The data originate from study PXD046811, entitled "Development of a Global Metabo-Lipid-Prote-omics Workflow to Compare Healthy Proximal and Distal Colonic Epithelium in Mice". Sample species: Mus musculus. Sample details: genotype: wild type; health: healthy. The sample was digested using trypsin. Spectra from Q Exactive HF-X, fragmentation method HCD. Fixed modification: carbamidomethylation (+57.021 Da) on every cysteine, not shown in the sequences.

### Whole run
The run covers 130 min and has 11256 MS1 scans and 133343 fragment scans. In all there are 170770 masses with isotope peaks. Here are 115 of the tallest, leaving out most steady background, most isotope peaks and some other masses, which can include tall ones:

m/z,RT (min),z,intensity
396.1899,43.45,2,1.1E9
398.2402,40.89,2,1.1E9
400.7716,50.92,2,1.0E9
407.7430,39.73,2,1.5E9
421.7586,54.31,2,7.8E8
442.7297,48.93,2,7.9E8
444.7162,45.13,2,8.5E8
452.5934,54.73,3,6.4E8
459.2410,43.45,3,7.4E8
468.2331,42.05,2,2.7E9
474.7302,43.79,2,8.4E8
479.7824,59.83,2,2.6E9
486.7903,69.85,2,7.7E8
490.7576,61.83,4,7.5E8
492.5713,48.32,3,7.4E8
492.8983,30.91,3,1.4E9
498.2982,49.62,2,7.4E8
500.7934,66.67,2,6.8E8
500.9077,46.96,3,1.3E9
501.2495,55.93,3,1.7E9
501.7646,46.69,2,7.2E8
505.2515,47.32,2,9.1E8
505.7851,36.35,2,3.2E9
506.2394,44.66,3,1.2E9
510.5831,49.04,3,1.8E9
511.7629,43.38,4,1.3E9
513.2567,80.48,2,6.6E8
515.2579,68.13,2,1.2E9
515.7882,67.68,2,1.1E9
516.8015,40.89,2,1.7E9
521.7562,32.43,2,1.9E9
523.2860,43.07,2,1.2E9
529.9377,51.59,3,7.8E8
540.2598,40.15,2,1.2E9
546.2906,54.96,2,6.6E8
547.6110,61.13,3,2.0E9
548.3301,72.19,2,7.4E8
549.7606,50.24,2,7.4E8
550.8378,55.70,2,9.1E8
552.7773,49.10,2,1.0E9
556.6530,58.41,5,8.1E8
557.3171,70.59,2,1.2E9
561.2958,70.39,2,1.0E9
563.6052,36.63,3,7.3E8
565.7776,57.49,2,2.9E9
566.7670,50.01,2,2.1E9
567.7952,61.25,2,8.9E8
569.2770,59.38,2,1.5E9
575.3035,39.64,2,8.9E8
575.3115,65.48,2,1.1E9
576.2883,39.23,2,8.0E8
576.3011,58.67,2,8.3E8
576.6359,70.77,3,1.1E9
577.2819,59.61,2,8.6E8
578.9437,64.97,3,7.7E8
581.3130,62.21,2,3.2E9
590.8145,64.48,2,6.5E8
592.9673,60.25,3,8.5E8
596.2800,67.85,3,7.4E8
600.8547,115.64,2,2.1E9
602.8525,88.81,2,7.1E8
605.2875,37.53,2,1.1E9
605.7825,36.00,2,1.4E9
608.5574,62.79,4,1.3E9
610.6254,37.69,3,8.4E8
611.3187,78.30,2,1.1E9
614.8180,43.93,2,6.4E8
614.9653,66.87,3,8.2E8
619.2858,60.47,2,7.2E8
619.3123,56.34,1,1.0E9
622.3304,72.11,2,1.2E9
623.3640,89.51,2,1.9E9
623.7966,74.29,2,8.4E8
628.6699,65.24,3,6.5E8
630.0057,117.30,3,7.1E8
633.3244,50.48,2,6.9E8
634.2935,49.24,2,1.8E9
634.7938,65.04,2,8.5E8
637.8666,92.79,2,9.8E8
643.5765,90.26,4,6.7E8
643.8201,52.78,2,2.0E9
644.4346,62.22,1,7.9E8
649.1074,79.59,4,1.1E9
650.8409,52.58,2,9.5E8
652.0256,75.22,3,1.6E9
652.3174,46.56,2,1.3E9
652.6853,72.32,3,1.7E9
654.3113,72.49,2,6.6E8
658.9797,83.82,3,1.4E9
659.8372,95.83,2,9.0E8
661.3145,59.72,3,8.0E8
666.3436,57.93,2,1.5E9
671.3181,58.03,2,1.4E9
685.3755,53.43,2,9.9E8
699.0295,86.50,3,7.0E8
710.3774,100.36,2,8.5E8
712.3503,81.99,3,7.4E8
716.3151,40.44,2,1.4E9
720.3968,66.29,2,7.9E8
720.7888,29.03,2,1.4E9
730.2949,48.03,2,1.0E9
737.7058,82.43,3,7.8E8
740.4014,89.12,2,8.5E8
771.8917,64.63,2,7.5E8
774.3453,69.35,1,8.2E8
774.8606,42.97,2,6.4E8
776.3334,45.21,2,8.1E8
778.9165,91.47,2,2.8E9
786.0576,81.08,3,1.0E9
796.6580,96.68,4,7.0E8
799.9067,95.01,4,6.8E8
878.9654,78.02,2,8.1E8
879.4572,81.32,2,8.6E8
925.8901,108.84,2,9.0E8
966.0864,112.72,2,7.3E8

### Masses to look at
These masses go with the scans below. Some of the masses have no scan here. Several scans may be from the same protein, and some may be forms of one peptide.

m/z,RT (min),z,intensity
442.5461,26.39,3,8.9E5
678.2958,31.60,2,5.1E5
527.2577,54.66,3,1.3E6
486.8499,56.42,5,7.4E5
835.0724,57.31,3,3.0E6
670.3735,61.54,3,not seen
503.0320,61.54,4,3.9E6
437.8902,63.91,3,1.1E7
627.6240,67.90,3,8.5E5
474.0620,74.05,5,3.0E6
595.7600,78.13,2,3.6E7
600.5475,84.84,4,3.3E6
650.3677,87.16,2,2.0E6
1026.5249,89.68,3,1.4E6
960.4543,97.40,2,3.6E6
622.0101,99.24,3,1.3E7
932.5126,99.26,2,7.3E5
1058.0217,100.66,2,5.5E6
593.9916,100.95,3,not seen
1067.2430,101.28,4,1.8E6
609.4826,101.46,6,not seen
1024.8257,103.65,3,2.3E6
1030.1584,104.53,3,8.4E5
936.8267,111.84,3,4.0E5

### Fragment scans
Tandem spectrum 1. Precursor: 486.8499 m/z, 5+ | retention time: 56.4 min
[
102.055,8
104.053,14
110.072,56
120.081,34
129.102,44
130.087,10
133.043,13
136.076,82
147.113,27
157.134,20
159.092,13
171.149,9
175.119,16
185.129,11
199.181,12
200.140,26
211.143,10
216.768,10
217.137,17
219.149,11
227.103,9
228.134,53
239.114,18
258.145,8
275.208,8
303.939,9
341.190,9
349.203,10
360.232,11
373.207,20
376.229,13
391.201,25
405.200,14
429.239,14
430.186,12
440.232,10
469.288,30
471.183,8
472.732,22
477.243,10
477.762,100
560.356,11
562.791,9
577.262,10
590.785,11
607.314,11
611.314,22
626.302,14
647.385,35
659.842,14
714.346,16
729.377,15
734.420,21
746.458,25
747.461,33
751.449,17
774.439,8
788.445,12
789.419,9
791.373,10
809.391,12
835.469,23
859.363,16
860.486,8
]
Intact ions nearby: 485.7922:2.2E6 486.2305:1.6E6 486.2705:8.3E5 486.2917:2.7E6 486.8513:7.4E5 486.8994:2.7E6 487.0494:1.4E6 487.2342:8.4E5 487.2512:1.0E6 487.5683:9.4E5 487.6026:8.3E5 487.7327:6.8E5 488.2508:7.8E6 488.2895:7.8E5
Best hit: IKYYAELCAPPGNSDPEHLKK, probability 0.90
From: Phosphopentomutase (Pgm2, Q7TSV4)
Interpreted peaks: 147.113 (y(1)); 275.208 (y(2)); 751.449 (y(6)); 376.229 (y(6)(2+)); 562.791 (y(10)(2+)); 611.314 (y(11)(2+)); 659.842 (y(12)(2+)); 440.232 (y(12)(3+)); 129.102 (y(1)-H2O); 130.087 (y(1)-NH3); 734.420 (y(6)-NH3); 471.183 (PGNSD internal); 102.055 (immonium E); 110.072 (immonium H); 133.043 (immonium C(cam)); 136.076 (immonium Y)

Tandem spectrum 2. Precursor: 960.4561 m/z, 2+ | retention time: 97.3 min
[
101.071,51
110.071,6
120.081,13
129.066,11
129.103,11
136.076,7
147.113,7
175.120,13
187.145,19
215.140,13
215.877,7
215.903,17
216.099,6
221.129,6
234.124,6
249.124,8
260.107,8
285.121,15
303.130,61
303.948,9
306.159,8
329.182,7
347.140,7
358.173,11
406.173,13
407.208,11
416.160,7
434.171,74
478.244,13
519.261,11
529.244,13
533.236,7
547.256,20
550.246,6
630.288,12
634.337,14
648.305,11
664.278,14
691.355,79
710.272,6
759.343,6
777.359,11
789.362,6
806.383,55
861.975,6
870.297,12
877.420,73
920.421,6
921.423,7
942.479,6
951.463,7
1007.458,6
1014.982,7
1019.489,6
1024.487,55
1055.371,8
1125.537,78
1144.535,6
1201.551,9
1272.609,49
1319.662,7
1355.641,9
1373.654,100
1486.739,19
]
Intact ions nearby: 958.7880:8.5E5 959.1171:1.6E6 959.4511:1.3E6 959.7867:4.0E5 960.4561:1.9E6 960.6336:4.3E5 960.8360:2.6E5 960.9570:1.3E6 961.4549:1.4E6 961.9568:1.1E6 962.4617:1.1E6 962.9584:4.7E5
Best hit: SSQMITFTFAN(+0.98)GGVATMR, probability 0.99
From: Phosphopentomutase (Pgm2, Q7TSV4)
Interpreted peaks: 175.120 (y(1)); 306.159 (y(2)); 407.208 (y(3)); 478.244 (y(4)); 634.337 (y(6)); 691.355 (y(7)); 806.383 (y(8)); 877.420 (y(9)); 1024.487 (y(10)); 1125.537 (y(11)); 1272.609 (y(12)); 1373.654 (y(13)); 1486.739 (y(14)); 303.130 (b(3)); 434.171 (b(4)); 547.256 (b(5)); 648.305 (b(6)); 789.362 (y(8)-NH3); 1007.458 (y(10)-NH3); 1355.641 (y(13)-H2O); 285.121 (b(3)-H2O); 416.160 (b(4)-H2O); 529.244 (b(5)-H2O); 630.288 (b(6)-H2O); 777.359 (b(7)-H2O); 406.173 (a(4)); 519.261 (a(5)); 187.145 (IT-CO internal); 215.140 (IT internal); 216.099 (SQ internal); 221.129 (TF-CO internal); 249.124 (TF internal); 260.107 (QM internal); 329.182 (GVAT internal); 347.140 (SQM internal); 101.071 (immonium Q); 120.081 (immonium F)

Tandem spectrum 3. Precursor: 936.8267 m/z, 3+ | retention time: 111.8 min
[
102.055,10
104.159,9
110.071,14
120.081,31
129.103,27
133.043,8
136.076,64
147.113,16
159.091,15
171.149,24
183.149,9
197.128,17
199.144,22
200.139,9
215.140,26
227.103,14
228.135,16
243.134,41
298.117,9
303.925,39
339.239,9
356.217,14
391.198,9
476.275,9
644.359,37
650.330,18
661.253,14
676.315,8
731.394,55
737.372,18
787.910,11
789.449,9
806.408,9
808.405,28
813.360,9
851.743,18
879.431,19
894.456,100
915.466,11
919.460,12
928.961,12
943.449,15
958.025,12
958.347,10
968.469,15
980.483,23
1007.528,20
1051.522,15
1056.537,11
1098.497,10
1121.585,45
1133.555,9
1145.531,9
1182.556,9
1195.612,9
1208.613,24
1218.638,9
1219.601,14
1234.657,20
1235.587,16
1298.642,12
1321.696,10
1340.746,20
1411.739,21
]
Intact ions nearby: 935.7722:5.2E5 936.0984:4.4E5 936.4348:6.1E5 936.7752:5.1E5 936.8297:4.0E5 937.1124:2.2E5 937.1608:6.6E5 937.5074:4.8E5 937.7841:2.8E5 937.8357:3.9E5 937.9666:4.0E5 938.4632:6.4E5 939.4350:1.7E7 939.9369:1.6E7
Best hit: EILPLKISEDCLYLNIYSPADLTK, probability 0.99
From: Carboxylesterase 1C (Ces1c, P23953)
Interpreted peaks: 147.113 (y(1)); 476.275 (y(4)); 644.359 (y(6)); 731.394 (y(7)); 894.456 (y(8)); 1007.528 (y(9)); 1121.585 (y(10)); 1234.657 (y(11)); 243.134 (b(2)); 356.217 (b(3)); 1411.739 (b(12)); 787.910 (b(13)(2+)); 958.025 (b(16)(2+)); 129.103 (y(1)-H2O); 102.055 (a(1)); 215.140 (a(2)); 200.139 (LN-CO internal); 228.135 (LN internal); 339.239 (PLK internal); 391.198 (YLN internal); 133.043 (immonium C(cam)); 136.076 (immonium Y)

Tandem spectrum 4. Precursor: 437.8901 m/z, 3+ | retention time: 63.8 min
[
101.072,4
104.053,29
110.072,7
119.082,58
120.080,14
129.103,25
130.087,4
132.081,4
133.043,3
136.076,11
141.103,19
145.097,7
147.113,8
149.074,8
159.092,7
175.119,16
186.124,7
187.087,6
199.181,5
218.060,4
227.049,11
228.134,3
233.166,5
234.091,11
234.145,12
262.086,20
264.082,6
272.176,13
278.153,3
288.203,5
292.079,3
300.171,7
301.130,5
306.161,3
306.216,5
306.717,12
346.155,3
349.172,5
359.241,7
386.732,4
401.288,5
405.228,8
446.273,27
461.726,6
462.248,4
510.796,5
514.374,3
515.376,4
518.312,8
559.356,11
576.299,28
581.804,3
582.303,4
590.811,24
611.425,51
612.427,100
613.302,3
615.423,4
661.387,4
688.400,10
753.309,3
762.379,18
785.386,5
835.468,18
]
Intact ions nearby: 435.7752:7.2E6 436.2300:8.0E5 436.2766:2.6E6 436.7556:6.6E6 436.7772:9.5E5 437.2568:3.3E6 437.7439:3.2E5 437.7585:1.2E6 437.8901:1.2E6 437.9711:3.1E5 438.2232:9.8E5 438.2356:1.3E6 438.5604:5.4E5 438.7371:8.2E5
Best hit: MCGKFEISAIR, probability 0.99
From: Phosphopentomutase (Pgm2, Q7TSV4)
Interpreted peaks: 175.119 (y(1)); 288.203 (y(2)); 359.241 (y(3)); 446.273 (y(4)); 559.356 (y(5)); 688.400 (y(6)); 835.468 (y(7)); 510.796 (y(9)(2+)); 590.811 (y(10)(2+)); 292.079 (b(2)); 753.309 (b(6)); 581.804 (y(10)-H2O(2+)); 582.303 (y(10)-NH3(2+)); 264.082 (a(2)); 346.155 (CGK internal); 104.053 (immonium M); 120.080 (immonium F); 133.043 (immonium C(cam))

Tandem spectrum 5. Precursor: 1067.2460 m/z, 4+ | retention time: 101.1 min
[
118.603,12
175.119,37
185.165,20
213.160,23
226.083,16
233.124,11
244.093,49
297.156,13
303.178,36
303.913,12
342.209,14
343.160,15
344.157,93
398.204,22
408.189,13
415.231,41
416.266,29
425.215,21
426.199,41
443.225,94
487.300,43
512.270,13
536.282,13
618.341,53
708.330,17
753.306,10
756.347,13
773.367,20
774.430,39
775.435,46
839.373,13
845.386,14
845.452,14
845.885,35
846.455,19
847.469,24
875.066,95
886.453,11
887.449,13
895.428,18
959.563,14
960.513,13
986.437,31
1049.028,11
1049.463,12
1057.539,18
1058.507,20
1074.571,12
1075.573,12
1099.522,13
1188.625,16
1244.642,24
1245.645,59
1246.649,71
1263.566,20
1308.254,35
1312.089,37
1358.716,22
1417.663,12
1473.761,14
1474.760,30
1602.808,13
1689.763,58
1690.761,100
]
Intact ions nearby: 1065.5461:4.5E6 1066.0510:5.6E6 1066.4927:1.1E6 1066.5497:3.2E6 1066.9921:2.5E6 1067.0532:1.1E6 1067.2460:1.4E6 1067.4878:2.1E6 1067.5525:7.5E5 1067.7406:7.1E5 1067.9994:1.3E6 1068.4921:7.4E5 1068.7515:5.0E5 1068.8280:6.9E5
Best hit: ENVPEDSRPSTGYPLPPQIFNECQYRGDYDAFFEAR isolated at M+1, probability 0.60
From: Adapter Sh3bgrl (Sh3bgrl, Q9JJU8), if the peptide is right
Interpreted peaks: 175.119 (y(1)); 1263.566 (y(20)(2+)); 1312.089 (y(21)(2+)); 875.066 (y(21)(3+)); 1308.254 (y(33)(3+)); 244.093 (b(2)); 343.160 (b(3)); 226.083 (b(2)-H2O); 753.306 (b(7)-H2O); 756.347 (b(14)-H2O(2+))

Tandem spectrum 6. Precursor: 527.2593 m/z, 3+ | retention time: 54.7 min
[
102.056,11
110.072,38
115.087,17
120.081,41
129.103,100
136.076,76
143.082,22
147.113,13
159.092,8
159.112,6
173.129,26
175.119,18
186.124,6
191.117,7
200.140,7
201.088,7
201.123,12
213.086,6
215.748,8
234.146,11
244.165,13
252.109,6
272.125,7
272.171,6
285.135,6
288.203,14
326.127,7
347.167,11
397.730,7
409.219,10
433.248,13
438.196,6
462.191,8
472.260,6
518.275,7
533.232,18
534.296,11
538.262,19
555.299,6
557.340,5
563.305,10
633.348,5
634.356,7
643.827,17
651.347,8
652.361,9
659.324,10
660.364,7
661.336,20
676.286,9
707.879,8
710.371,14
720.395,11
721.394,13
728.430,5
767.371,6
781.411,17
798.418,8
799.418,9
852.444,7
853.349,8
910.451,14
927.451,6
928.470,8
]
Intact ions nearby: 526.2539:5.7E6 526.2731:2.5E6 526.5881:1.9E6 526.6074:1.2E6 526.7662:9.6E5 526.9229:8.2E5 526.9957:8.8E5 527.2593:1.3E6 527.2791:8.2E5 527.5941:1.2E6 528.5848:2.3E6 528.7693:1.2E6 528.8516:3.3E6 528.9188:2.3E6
Best hit: SGNPDWTQHTALPR, probability 0.90
From: ANKRD40 C-terminal like (Ankrd40cl, A0A286YDN8)
Interpreted peaks: 175.119 (y(1)); 272.171 (y(2)); 557.340 (y(5)); 555.299 (y(9)(2+)); 661.336 (y(11)(2+)); 110.072 (immonium H); 159.092 (immonium W)
Probably co-isolated: AAEAFSELSK/2 at m/z 526.77, with 143.082 (b(2)); 147.113 (y(1)); 234.146 (y(2)); 272.125 (b(3)); 563.305 (y(5)); 710.371 (y(6)); 781.411 (y(7)); 910.451 (y(8))

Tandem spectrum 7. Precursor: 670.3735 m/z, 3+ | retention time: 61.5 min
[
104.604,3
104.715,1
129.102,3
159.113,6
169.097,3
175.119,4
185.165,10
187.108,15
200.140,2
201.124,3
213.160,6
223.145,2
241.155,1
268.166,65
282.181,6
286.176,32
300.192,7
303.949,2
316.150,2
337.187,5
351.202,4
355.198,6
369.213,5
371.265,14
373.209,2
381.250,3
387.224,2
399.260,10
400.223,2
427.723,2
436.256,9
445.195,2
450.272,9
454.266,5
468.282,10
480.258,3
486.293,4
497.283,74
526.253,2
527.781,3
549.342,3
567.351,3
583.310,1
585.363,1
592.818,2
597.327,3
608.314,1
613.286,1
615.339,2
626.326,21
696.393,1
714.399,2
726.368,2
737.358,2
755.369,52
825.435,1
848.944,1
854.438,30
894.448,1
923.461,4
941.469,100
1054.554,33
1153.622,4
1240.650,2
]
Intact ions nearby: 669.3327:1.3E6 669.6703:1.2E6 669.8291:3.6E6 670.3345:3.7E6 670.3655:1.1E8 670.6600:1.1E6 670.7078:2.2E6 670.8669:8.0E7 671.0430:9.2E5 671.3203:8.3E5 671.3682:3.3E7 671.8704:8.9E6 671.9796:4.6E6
Best hit: AKIVLANDPDADRLAVAEK, probability 0.60
From: Phosphopentomutase (Pgm2, Q7TSV4), if the peptide is right
Interpreted peaks: 592.818 (y(11)(2+)); 848.944 (y(16)(2+)); 200.140 (b(2)); 129.102 (y(1)-H2O)
Probably co-isolated: VSVISVEEPPQR/2 at m/z 670.37, with 175.119 (y(1)); 187.108 (b(2)); 286.176 (b(3)); 399.260 (b(4)); 486.293 (b(5)); 497.283 (y(4)); 585.363 (b(6)); 626.326 (y(5)); 714.399 (b(7)); 755.369 (y(6)); 854.438 (y(7)); 941.469 (y(8)); 1054.554 (y(9)); 1153.622 (y(10)); 1240.650 (y(11))

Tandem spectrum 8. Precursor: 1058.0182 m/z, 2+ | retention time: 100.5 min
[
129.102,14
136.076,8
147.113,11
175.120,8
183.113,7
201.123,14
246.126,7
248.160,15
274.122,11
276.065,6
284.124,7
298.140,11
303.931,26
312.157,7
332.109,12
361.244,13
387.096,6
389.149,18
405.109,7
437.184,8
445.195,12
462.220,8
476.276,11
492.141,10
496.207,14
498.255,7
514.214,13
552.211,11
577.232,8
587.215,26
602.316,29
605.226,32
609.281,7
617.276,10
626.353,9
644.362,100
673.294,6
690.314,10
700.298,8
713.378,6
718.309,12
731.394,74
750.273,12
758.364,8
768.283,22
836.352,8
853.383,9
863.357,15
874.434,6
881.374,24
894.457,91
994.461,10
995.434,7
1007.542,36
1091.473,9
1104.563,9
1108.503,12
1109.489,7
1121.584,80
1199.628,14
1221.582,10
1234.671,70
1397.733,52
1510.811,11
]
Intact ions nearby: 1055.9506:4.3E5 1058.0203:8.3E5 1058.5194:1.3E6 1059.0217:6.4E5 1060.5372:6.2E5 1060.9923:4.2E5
Compared with scan 3, the neutral mass is about 693.44 Da lighter. Recurring here: that scan's y(1), y(4), y(6), y(7), y(8), y(9), y(10) and y(11). Moved by the same mass: scan 3's b(12) to 718.309 (b(6) here).
Best hit: ISEDCLYLNIYSPADLTK, probability 0.99
From: Carboxylesterase 1C (Ces1c, P23953)
Interpreted peaks: 147.113 (y(1)); 248.160 (y(2)); 361.244 (y(3)); 476.276 (y(4)); 644.362 (y(6)); 731.394 (y(7)); 894.457 (y(8)); 1007.542 (y(9)); 1121.584 (y(10)); 1234.671 (y(11)); 1397.733 (y(12)); 1510.811 (y(13)); 201.123 (b(2)); 445.195 (b(4)); 605.226 (b(5)); 718.309 (b(6)); 881.374 (b(7)); 994.461 (b(8)); 1108.503 (b(9)); 1221.582 (b(10)); 129.102 (y(1)-H2O); 626.353 (y(6)-H2O); 713.378 (y(7)-H2O); 1104.563 (y(10)-NH3); 183.113 (b(2)-H2O); 312.157 (b(3)-H2O); 587.215 (b(5)-H2O); 700.298 (b(6)-H2O); 863.357 (b(7)-H2O); 1091.473 (b(9)-NH3); 577.232 (a(5)); 690.314 (a(6)); 853.383 (a(7)); 246.126 (CL-CO internal); 274.122 (CL internal); 276.065 (DC internal); 284.124 (PAD internal); 332.109 (SED internal); 387.096 (EDC-H2O internal); 389.149 (DCL internal); 405.109 (EDC internal); 437.184 (CLY internal); 492.141 (SEDC internal); 498.255 (PADLT internal); 552.211 (DCLY internal); 136.076 (immonium Y)

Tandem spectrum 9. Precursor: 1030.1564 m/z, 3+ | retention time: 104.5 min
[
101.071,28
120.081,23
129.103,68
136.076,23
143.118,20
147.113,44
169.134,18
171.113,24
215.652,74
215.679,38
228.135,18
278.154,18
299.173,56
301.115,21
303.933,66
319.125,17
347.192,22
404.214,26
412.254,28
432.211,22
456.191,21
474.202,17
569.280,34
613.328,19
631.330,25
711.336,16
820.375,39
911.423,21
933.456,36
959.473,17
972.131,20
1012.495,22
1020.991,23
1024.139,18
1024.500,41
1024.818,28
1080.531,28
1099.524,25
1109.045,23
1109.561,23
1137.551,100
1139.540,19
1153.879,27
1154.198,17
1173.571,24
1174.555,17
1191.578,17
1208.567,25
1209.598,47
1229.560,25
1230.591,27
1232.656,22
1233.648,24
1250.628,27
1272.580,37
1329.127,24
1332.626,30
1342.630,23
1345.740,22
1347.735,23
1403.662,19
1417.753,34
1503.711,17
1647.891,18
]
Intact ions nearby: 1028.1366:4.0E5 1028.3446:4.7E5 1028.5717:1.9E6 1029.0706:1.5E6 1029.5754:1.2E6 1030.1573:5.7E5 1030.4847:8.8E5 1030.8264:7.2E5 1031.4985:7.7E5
Best hit: SSSGLLEW(+31.99)DSKSDALETLGFLNHYQMK, probability 0.30
From: Heterogeneous nuclear ribonucleoprotein L (Hnrnpl, Q8R081), if the peptide is right
Interpreted peaks: 147.113 (y(1)); 278.154 (y(2)); 569.280 (y(4)); 820.375 (y(6)); 933.456 (y(7)); 1080.531 (y(8)); 1137.551 (y(9)); 1250.628 (y(10)); 1272.580 (y(21)(2+)); 1329.127 (y(22)(2+)); 972.131 (y(25)(3+)); 319.125 (b(4)); 432.211 (b(5)); 129.103 (y(1)-H2O); 301.115 (b(4)-H2O); 911.423 (b(17)-NH3(2+)); 404.214 (a(5)); 1024.139 (prec-H2O(3+)); 1024.500 (prec-NH3(3+)); 101.071 (immonium Q); 120.081 (immonium F); 136.076 (immonium Y)

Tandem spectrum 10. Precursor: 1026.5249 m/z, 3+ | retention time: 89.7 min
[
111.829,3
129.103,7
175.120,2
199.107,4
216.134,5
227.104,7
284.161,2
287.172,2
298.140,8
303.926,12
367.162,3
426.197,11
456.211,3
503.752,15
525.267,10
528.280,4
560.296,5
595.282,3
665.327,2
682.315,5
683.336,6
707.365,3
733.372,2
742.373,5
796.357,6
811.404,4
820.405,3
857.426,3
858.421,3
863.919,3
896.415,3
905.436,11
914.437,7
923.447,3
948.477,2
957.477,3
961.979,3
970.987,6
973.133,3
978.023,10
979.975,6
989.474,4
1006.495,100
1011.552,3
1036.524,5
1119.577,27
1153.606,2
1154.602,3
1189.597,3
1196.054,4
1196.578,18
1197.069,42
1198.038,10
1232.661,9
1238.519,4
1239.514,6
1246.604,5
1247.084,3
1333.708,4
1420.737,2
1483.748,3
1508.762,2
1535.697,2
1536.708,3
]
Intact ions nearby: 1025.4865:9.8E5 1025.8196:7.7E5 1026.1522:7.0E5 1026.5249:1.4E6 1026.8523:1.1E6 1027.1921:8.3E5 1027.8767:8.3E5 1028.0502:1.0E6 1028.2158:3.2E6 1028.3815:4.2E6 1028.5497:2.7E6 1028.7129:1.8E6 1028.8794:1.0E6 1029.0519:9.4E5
Best hit: SKAPGSPVSSLSADQASSSTLLPLNSGEFSR, probability 0.90
From: Tether containing UBX domain for GLUT4 (Aspscr1, Q8VBT9)
Interpreted peaks: 175.120 (y(1)); 595.282 (y(5)); 298.140 (y(5)(2+)); 682.315 (y(6)); 796.357 (y(7)); 1006.495 (y(9)); 503.752 (y(9)(2+)); 1119.577 (y(10)); 560.296 (y(10)(2+)); 1232.661 (y(11)); 1333.708 (y(12)); 1420.737 (y(13)); 216.134 (b(2)); 287.172 (b(3)); 528.280 (b(6)); 1011.552 (b(11)); 1483.748 (b(16)); 742.373 (b(16)(2+)); 923.447 (b(20)(2+)); 979.975 (b(21)(2+)); 1036.524 (b(22)(2+)); 989.474 (y(9)-NH3); 199.107 (b(2)-NH3); 707.365 (b(8)-NH3); 733.372 (b(16)-H2O(2+)); 820.405 (b(18)-H2O(2+)); 863.919 (b(19)-H2O(2+)); 914.437 (b(20)-H2O(2+)); 970.987 (b(21)-H2O(2+)); 1189.597 (b(25)-H2O(2+)); 284.161 (SPV internal); 525.267 (PGSPVS internal)

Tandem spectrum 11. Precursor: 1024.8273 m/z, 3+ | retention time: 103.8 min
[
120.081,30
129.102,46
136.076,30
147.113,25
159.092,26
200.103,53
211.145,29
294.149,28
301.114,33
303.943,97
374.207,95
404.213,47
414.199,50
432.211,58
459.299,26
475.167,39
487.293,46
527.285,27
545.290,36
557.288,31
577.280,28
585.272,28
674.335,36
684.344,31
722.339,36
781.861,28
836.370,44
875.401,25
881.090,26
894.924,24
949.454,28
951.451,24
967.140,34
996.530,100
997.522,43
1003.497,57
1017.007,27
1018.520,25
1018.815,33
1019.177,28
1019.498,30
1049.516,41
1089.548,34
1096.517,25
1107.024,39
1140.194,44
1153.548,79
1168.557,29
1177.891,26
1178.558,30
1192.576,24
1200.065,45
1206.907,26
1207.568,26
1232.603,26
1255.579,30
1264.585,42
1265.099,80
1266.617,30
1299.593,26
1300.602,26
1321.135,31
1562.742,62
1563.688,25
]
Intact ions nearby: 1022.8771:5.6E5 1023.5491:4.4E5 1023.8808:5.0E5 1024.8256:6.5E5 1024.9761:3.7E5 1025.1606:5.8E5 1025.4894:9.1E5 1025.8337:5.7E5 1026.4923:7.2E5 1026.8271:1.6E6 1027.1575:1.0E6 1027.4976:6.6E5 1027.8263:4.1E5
Best hit: SSSGLLEWDSKSDALETLGFLNHYQM(+15.99)K, probability 0.99
From: Heterogeneous nuclear ribonucleoprotein L (Hnrnpl, Q8R081)
Interpreted peaks: 147.113 (y(1)); 294.149 (y(2)); 585.272 (y(4)); 722.339 (y(5)); 836.370 (y(6)); 949.454 (y(7)); 1096.517 (y(8)); 1153.548 (y(9)); 577.280 (y(9)(2+)); 1266.617 (y(10)); 684.344 (y(11)(2+)); 1049.516 (y(18)(2+)); 1107.024 (y(19)(2+)); 1200.065 (y(20)(2+)); 1264.585 (y(21)(2+)); 1321.135 (y(22)(2+)); 432.211 (b(5)); 545.290 (b(6)); 674.335 (b(7)); 129.102 (y(1)-H2O); 1089.548 (y(9)-CH4SO); 1255.579 (y(21)-H2O(2+)); 301.114 (b(4)-H2O); 414.199 (b(5)-H2O); 527.285 (b(6)-H2O); 894.924 (b(17)-H2O(2+)); 951.451 (b(18)-H2O(2+)); 404.213 (a(5)); 1003.497 (prec-CH4SO(3+)); 1018.815 (prec-H2O(3+)); 120.081 (immonium F); 136.076 (immonium Y); 159.092 (immonium W)

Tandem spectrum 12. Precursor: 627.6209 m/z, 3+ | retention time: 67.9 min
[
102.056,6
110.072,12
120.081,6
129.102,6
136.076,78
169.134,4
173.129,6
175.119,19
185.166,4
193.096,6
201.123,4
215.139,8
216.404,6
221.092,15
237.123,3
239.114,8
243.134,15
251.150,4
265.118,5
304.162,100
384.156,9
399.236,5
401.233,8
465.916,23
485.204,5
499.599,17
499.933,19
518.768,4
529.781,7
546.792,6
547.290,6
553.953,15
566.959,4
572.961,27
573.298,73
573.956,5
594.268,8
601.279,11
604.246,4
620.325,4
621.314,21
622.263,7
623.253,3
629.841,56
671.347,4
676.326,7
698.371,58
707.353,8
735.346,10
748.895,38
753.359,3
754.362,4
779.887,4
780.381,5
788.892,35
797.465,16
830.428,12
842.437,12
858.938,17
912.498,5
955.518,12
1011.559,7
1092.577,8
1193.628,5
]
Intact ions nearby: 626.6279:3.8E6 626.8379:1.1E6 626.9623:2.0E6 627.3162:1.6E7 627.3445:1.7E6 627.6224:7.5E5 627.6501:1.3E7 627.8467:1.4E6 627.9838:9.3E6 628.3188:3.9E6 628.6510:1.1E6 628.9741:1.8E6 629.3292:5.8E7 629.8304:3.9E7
Best hit: unidentified

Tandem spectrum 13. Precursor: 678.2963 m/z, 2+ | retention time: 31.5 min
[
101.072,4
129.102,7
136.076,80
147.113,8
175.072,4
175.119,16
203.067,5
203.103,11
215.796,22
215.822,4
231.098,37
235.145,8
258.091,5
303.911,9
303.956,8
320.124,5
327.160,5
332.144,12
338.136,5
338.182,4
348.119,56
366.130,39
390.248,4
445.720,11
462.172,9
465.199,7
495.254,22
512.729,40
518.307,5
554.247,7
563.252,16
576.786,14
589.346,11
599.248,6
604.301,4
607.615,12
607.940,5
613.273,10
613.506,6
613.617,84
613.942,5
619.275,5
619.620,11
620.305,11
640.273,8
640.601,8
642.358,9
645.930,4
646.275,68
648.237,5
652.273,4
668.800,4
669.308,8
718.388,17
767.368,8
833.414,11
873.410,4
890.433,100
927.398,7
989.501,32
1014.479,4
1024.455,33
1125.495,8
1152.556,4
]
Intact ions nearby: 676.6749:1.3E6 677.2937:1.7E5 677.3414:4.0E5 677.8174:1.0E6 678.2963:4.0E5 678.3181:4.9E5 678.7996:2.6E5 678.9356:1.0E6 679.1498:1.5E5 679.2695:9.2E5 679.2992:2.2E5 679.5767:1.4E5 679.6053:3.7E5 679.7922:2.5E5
Best hit: TETPCYNSNAAK, probability 0.99
From: ANKRD40 C-terminal like (Ankrd40cl, A0A286YDN8)
Interpreted peaks: 147.113 (y(1)); 604.301 (y(6)); 767.368 (y(7)); 927.398 (y(8)); 1024.455 (y(9)); 512.729 (y(9)(2+)); 1125.495 (y(10)); 563.252 (y(10)(2+)); 231.098 (b(2)); 332.144 (b(3)); 129.102 (y(1)-H2O); 554.247 (y(10)-H2O(2+)); 203.103 (a(2)); 136.076 (immonium Y)

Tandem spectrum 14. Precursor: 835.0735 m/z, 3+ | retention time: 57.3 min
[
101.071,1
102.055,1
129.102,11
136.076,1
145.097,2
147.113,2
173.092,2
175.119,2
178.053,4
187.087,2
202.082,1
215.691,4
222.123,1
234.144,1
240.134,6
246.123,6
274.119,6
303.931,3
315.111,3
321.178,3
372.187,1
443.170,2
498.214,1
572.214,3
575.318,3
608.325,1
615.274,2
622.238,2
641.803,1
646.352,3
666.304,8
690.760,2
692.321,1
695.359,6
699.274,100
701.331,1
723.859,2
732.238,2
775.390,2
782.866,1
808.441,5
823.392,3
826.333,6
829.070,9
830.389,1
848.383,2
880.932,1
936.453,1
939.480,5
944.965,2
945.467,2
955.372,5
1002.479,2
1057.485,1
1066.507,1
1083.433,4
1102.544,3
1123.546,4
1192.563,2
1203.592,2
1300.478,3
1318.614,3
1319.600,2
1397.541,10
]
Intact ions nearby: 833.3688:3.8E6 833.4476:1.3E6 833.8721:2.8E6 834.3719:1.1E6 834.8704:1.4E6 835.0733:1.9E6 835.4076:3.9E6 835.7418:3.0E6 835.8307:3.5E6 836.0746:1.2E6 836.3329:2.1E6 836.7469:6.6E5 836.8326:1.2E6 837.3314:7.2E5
Best hit: EKNQDQSNLKDTYMLSSTVSSK, probability 0.99
From: Phosphopentomutase (Pgm2, Q7TSV4)
Interpreted peaks: 147.113 (y(1)); 234.144 (y(2)); 321.178 (y(3)); 608.325 (y(6)); 695.359 (y(7)); 808.441 (y(8)); 939.480 (y(9)); 1102.544 (y(10)); 1203.592 (y(11)); 1318.614 (y(12)); 723.859 (y(13)(2+)); 880.932 (y(16)(2+)); 944.965 (y(17)(2+)); 1002.479 (y(18)(2+)); 1066.507 (y(19)(2+)); 1123.546 (y(20)(2+)); 372.187 (b(3)); 615.274 (b(5)); 1057.485 (b(9)); 701.331 (b(12)(2+)); 782.866 (b(13)(2+)); 848.383 (b(14)(2+)); 129.102 (y(1)-H2O); 936.453 (y(17)-NH3(2+)); 240.134 (b(2)-H2O); 641.803 (b(11)-H2O(2+)); 692.321 (b(12)-H2O(2+)); 102.055 (a(1)); 829.070 (prec-H2O(3+)); 101.071 (immonium Q); 136.076 (immonium Y); 945.467 (y(17)(2+)+i)
Probably co-isolated: SWPGCQECPACYR/2 at m/z 835.83, with 175.119 (y(1)); 274.119 (b(2)); 498.214 (y(3)); 666.304 (y(5)); 826.333 (y(6)); 955.372 (y(7)); 1083.433 (y(8)); 1300.478 (y(10)); 1397.541 (y(11))

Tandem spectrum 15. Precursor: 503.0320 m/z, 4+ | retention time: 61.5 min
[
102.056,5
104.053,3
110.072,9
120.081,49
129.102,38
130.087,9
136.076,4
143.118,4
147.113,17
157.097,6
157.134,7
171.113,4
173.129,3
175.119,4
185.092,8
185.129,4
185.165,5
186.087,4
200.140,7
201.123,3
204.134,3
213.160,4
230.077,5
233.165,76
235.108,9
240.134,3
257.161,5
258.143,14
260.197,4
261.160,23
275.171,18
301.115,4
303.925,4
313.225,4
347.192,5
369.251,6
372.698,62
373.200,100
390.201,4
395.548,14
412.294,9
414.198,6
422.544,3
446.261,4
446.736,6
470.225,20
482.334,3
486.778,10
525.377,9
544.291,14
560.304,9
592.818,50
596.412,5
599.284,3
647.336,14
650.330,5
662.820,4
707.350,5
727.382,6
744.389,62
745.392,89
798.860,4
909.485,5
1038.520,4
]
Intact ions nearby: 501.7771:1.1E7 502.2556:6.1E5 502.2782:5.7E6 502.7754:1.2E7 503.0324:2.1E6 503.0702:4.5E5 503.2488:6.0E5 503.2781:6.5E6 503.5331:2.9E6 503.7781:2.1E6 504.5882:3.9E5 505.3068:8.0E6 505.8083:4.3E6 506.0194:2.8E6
Best hit: AKIVLANDPDADRLAVAEK, probability 0.99
From: Phosphopentomutase (Pgm2, Q7TSV4)
Interpreted peaks: 147.113 (y(1)); 347.192 (y(3)); 446.261 (y(4)); 486.778 (y(9)(2+)); 544.291 (y(10)(2+)); 592.818 (y(11)(2+)); 395.548 (y(11)(3+)); 650.330 (y(12)(2+)); 707.350 (y(13)(2+)); 200.140 (b(2)); 313.225 (b(3)); 412.294 (b(4)); 525.377 (b(5)); 596.412 (b(6)); 129.102 (y(1)-H2O); 130.087 (y(1)-NH3); 258.143 (y(2)-H2O); 301.115 (AND internal); 414.198 (LAND internal); 102.056 (immonium E)

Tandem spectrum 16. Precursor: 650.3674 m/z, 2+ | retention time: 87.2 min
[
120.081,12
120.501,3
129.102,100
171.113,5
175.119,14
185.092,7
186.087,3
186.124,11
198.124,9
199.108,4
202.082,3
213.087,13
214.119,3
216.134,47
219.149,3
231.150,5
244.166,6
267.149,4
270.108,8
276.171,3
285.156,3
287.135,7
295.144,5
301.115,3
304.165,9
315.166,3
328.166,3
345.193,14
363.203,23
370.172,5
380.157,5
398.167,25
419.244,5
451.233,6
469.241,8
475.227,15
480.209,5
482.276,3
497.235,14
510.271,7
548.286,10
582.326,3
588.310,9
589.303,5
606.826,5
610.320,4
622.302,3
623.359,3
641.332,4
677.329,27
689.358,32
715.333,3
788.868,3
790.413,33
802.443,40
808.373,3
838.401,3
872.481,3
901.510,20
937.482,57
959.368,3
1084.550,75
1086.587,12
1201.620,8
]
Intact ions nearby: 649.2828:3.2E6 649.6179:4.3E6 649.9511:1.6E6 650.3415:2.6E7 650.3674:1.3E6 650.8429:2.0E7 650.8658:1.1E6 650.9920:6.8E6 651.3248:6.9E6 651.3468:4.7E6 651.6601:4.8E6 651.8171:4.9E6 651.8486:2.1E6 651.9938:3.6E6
Best hit: SNLLALVGGGSSPK, probability 0.65
From: WD repeat domain phosphoinositide-interacting protein 4 (Wdr45, Q91VM3), if the peptide is right
Interpreted peaks: 244.166 (y(2)); 872.481 (y(10)); 202.082 (b(2)); 315.166 (b(3)); 129.102 (y(1)-H2O)
Probably co-isolated: SKFFIEEMIR/2 at m/z 650.34, with 175.119 (y(1)); 216.134 (b(2)); 363.203 (b(3)); 419.244 (y(3)); 510.271 (b(4)); 548.286 (y(4)); 623.359 (b(5)); 677.329 (y(5)); 790.413 (y(6)); 937.482 (y(7)); 1084.550 (y(8))

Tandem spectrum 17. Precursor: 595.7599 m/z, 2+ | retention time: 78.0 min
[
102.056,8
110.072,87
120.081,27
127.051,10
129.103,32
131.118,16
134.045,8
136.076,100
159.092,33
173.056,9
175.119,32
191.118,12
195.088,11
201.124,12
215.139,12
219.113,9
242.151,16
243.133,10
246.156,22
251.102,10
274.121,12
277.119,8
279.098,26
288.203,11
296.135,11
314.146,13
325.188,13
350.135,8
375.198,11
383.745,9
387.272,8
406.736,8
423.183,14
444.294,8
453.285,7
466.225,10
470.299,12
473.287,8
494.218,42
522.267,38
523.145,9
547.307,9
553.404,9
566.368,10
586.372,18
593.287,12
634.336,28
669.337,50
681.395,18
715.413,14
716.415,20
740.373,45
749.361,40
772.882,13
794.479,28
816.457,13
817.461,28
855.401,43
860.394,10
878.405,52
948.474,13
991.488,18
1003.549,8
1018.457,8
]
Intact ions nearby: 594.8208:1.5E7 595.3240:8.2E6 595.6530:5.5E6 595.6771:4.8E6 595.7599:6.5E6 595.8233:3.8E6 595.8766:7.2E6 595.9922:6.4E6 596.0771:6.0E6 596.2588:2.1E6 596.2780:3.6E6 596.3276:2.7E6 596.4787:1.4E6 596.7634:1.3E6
Best hit: GDYDAFFEAR, probability 0.99
From: Adapter Sh3bgrl (Sh3bgrl, Q9JJU8)
Interpreted peaks: 175.119 (y(1)); 246.156 (y(2)); 375.198 (y(3)); 522.267 (y(4)); 669.337 (y(5)); 740.373 (y(6)); 855.401 (y(7)); 1018.457 (y(8)); 173.056 (b(2)); 350.135 (YDA internal); 102.056 (immonium E); 120.081 (immonium F); 136.076 (immonium Y)

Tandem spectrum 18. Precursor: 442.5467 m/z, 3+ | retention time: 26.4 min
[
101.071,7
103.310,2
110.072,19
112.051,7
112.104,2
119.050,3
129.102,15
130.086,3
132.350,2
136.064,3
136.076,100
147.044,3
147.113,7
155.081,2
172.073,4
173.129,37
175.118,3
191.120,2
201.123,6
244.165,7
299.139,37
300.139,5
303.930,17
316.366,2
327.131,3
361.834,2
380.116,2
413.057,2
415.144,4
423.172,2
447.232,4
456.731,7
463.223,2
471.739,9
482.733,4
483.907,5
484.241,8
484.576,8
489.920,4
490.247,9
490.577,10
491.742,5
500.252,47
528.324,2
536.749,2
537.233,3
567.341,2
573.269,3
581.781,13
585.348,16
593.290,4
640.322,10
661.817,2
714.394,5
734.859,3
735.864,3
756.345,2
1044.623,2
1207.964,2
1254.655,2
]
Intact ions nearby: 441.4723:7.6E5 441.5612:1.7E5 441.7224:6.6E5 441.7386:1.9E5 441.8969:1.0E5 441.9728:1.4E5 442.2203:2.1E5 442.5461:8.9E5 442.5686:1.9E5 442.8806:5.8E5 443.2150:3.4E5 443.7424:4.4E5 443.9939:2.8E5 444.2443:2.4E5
Best hit: YYGGGNEGGRAPK, probability 0.99
From: Heterogeneous nuclear ribonucleoprotein L (Hnrnpl, Q8R081)
Interpreted peaks: 147.113 (y(1)); 244.165 (y(2)); 528.324 (y(5)); 585.348 (y(6)); 714.394 (y(7)); 471.739 (y(10)(2+)); 500.252 (y(11)(2+)); 581.781 (y(12)(2+)); 327.131 (b(2)); 129.102 (y(1)-H2O); 130.086 (y(1)-NH3); 463.223 (y(10)-NH3(2+)); 491.742 (y(11)-NH3(2+)); 573.269 (y(12)-NH3(2+)); 423.172 (b(4)-H2O); 299.139 (a(2)); 172.073 (GN internal); 136.076 (immonium Y)

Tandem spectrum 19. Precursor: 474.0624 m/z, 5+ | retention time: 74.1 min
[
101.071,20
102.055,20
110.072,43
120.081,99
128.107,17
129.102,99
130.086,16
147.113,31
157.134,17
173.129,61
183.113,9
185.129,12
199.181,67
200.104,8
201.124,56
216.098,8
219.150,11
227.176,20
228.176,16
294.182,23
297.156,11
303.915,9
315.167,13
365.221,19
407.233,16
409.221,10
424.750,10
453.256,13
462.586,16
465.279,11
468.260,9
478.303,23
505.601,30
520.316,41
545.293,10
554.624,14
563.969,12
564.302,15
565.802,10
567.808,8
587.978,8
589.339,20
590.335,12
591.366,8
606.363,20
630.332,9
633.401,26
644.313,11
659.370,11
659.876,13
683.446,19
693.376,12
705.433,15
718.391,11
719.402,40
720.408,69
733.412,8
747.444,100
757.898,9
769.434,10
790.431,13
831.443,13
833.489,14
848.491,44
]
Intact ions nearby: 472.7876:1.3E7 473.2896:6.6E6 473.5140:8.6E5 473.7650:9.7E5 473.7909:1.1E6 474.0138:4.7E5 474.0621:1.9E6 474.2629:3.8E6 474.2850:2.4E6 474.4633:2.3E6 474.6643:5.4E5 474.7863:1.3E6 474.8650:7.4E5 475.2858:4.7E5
Best hit: VKFVHTSVHGVGHEFVQLAFK, probability 0.90
From: Phosphopentomutase (Pgm2, Q7TSV4)
Interpreted peaks: 147.113 (y(1)); 294.182 (y(2)); 365.221 (y(3)); 183.113 (y(3)(2+)); 478.303 (y(4)); 606.363 (y(5)); 705.433 (y(6)); 693.376 (b(13)(2+)); 462.586 (b(13)(3+)); 757.898 (b(14)(2+)); 505.601 (b(14)(3+)); 554.624 (b(15)(3+)); 630.332 (b(17)(3+)); 129.102 (y(1)-H2O); 130.086 (y(1)-NH3); 589.339 (y(5)-NH3); 101.071 (immonium Q); 102.055 (immonium E); 110.072 (immonium H); 120.081 (immonium F)

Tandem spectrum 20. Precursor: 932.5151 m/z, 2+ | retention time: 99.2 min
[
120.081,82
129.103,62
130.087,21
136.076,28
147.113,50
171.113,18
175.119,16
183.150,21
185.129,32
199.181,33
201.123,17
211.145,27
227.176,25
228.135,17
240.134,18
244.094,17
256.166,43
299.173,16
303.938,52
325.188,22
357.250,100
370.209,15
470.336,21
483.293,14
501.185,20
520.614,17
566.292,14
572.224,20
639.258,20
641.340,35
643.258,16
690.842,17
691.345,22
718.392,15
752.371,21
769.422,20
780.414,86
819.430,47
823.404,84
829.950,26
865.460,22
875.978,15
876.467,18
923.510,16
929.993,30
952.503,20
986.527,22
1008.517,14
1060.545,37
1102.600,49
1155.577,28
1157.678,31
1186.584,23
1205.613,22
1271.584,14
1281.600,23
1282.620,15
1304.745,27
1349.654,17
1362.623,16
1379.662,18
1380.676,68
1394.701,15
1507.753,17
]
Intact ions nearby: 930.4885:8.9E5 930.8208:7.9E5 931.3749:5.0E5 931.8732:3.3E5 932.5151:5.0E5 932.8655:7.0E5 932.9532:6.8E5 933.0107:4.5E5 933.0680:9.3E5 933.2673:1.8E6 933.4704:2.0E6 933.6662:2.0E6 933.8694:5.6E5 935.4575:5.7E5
Best hit: ILSDMFSTEKEILPLK, probability 0.99
From: Carboxylesterase 1C (Ces1c, P23953)
Interpreted peaks: 147.113 (y(1)); 357.250 (y(3)); 470.336 (y(4)); 1157.678 (y(10)); 1304.745 (y(11)); 718.392 (y(12)(2+)); 819.430 (y(14)(2+)); 875.978 (y(15)(2+)); 227.176 (b(2)); 1281.600 (b(11)); 1394.701 (b(12)); 1507.753 (b(13)); 129.103 (y(1)-H2O); 130.087 (y(1)-NH3); 199.181 (a(2)); 923.510 (prec-H2O(2+)); 120.081 (immonium F)

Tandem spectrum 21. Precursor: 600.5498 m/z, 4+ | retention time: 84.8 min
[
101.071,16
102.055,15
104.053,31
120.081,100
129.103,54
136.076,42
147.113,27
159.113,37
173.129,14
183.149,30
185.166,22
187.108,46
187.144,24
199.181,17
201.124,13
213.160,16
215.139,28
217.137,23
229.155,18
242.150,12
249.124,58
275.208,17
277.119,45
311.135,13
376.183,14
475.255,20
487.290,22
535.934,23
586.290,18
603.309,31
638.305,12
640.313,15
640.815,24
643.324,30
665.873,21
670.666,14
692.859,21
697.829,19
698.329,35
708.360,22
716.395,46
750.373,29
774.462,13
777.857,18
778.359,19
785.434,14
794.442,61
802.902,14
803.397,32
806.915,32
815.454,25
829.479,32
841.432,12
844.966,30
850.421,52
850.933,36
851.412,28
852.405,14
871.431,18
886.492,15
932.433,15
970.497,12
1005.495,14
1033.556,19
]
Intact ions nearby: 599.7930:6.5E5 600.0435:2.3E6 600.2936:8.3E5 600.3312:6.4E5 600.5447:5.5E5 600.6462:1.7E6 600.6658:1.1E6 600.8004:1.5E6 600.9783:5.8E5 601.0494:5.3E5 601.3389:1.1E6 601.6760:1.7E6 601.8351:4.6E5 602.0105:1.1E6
Best hit: FEISAIRDLTTGYDDSQPDKK, probability 0.90
From: Phosphopentomutase (Pgm2, Q7TSV4)
Interpreted peaks: 147.113 (y(1)); 275.208 (y(2)); 487.290 (y(4)); 932.433 (y(8)); 670.666 (y(18)(3+)); 708.360 (y(19)(3+)); 277.119 (b(2)); 129.103 (y(1)-H2O); 187.108 (y(3)-NH3(2+)); 249.124 (a(2)); 101.071 (immonium Q); 102.055 (immonium E); 120.081 (immonium F); 136.076 (immonium Y)

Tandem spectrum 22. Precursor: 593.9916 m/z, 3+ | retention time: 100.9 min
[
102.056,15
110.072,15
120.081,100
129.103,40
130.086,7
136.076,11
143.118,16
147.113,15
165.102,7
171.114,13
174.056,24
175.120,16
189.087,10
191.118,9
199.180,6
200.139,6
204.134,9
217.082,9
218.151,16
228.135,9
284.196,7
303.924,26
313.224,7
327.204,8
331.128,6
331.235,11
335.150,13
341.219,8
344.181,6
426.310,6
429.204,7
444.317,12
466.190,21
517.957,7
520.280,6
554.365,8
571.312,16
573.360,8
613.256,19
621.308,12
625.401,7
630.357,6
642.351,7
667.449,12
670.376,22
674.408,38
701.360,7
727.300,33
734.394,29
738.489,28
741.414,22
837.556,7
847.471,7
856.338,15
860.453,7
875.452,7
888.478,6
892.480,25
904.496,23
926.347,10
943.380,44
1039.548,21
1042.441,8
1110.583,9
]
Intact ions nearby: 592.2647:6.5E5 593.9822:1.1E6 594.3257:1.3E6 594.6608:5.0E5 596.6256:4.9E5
Best hit: LKAEEVAFW(+31.99)TELLAK, probability 0.90
From: Carboxylesterase 1C (Ces1c, P23953)
Interpreted peaks: 147.113 (y(1)); 218.151 (y(2)); 331.235 (y(3)); 444.317 (y(4)); 573.360 (y(5)); 674.408 (y(6)); 892.480 (y(7)); 1039.548 (y(8)); 520.280 (y(8)(2+)); 1110.583 (y(9)); 313.224 (b(3)); 571.312 (b(5)); 670.376 (b(6)); 741.414 (b(7)); 888.478 (b(8)); 129.103 (y(1)-H2O); 130.086 (y(1)-NH3); 200.139 (y(2)-H2O); 426.310 (y(4)-H2O); 875.452 (y(7)-NH3); 344.181 (TEL internal); 102.056 (immonium E); 120.081 (immonium F)

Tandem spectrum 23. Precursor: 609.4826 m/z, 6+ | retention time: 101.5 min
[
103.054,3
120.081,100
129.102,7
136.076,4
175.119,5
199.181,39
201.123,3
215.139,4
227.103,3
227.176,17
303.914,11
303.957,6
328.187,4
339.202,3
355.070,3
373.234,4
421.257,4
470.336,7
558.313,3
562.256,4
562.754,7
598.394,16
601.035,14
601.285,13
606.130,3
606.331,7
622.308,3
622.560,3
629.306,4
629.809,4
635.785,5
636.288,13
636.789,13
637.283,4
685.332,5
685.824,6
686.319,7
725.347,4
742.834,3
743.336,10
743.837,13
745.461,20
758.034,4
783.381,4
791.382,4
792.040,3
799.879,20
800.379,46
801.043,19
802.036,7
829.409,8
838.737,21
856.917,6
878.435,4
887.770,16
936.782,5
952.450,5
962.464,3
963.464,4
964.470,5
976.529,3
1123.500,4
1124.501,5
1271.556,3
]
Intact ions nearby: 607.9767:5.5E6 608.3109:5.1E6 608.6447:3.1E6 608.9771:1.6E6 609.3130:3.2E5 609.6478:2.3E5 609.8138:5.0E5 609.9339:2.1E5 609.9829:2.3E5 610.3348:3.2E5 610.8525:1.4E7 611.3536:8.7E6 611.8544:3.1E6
Best hit: YRPSFVSDKRPQTVEGDHGDEIFFVFGAPLLK, probability 0.90
From: Carboxylesterase 1C (Ces1c, P23953)
Interpreted peaks: 470.336 (y(4)); 598.394 (y(6)); 745.461 (y(7)); 373.234 (y(7)(2+)); 952.450 (b(8)); 758.034 (b(20)(3+)); 801.043 (b(21)(3+)); 838.737 (b(22)(3+)); 887.770 (b(23)(3+)); 936.782 (b(24)(3+)); 129.102 (y(1)-H2O); 339.202 (GAPL internal); 120.081 (immonium F); 136.076 (immonium Y)

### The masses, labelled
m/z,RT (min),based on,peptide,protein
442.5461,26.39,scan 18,YYGGGNEGGRAPK,Hnrnpl
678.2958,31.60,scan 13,TETPCYNSNAAK,Ankrd40cl
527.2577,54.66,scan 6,SGNPDWTQHTALPR,Ankrd40cl
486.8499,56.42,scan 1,IKYYAELCAPPGNSDPEHLKK,Pgm2
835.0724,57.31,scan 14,EKNQDQSNLKDTYMLSSTVSSK,Pgm2
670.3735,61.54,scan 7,AKIVLANDPDADRLAVAEK (uncertain),"Pgm2, if the peptide is right"
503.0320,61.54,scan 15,AKIVLANDPDADRLAVAEK,Pgm2
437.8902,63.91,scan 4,MCGKFEISAIR,Pgm2
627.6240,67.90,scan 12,unlabelled,-
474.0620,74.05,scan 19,VKFVHTSVHGVGHEFVQLAFK,Pgm2
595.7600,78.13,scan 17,GDYDAFFEAR,Sh3bgrl
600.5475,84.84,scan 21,FEISAIRDLTTGYDDSQPDKK,Pgm2
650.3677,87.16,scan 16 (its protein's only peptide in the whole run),SNLLALVGGGSSPK (uncertain),"Wdr45, if the peptide is right (rests on one peptide)"
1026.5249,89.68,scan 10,SKAPGSPVSSLSADQASSSTLLPLNSGEFSR,Aspscr1
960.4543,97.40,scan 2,SSQMITFTFAN(+0.98)GGVATMR,Pgm2
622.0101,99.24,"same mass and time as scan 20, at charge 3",ILSDMFSTEKEILPLK,Ces1c
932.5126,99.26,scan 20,ILSDMFSTEKEILPLK,Ces1c
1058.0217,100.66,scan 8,ISEDCLYLNIYSPADLTK,Ces1c
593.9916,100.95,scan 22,LKAEEVAFW(+31.99)TELLAK,Ces1c
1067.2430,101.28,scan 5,ENVPEDSRPSTGYPLPPQIFNECQYRGDYDAFFEAR isolated at M+1 (uncertain),"Sh3bgrl, if the peptide is right"
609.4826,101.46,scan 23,YRPSFVSDKRPQTVEGDHGDEIFFVFGAPLLK,Ces1c
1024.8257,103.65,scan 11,SSSGLLEWDSKSDALETLGFLNHYQM(+15.99)K,Hnrnpl
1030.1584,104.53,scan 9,SSSGLLEW(+31.99)DSKSDALETLGFLNHYQMK (only a guess),"Hnrnpl, if the peptide is right"
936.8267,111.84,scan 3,EILPLKISEDCLYLNIYSPADLTK,Ces1c

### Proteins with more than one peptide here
- Scans 1, 2, 4, 14, 15, 19 and 21: 7 peptides of Phosphopentomutase (Pgm2, Q7TSV4). These scans cover residues 256-276, 323-341, 369-390, 517-541, 549-566 and 574-594 of its 620 residues. Scan 7 may belong here too.
- Scans 3, 8, 20, 22 and 23: 5 peptides of Carboxylesterase 1C (Ces1c, P23953). These scans cover residues 96-129, 438-469 and 526-540 of its 554 residues.
- Scans 6 and 13: 2 peptides of ANKRD40 C-terminal like (Ankrd40cl, A0A286YDN8). These scans cover residues 117-142 of its 145 residues.
- Scans 11 and 18: 2 peptides of Heterogeneous nuclear ribonucleoprotein L (Hnrnpl, Q8R081). These scans cover residues 47-59 and 539-565 of its 586 residues. Scan 9 may belong here too.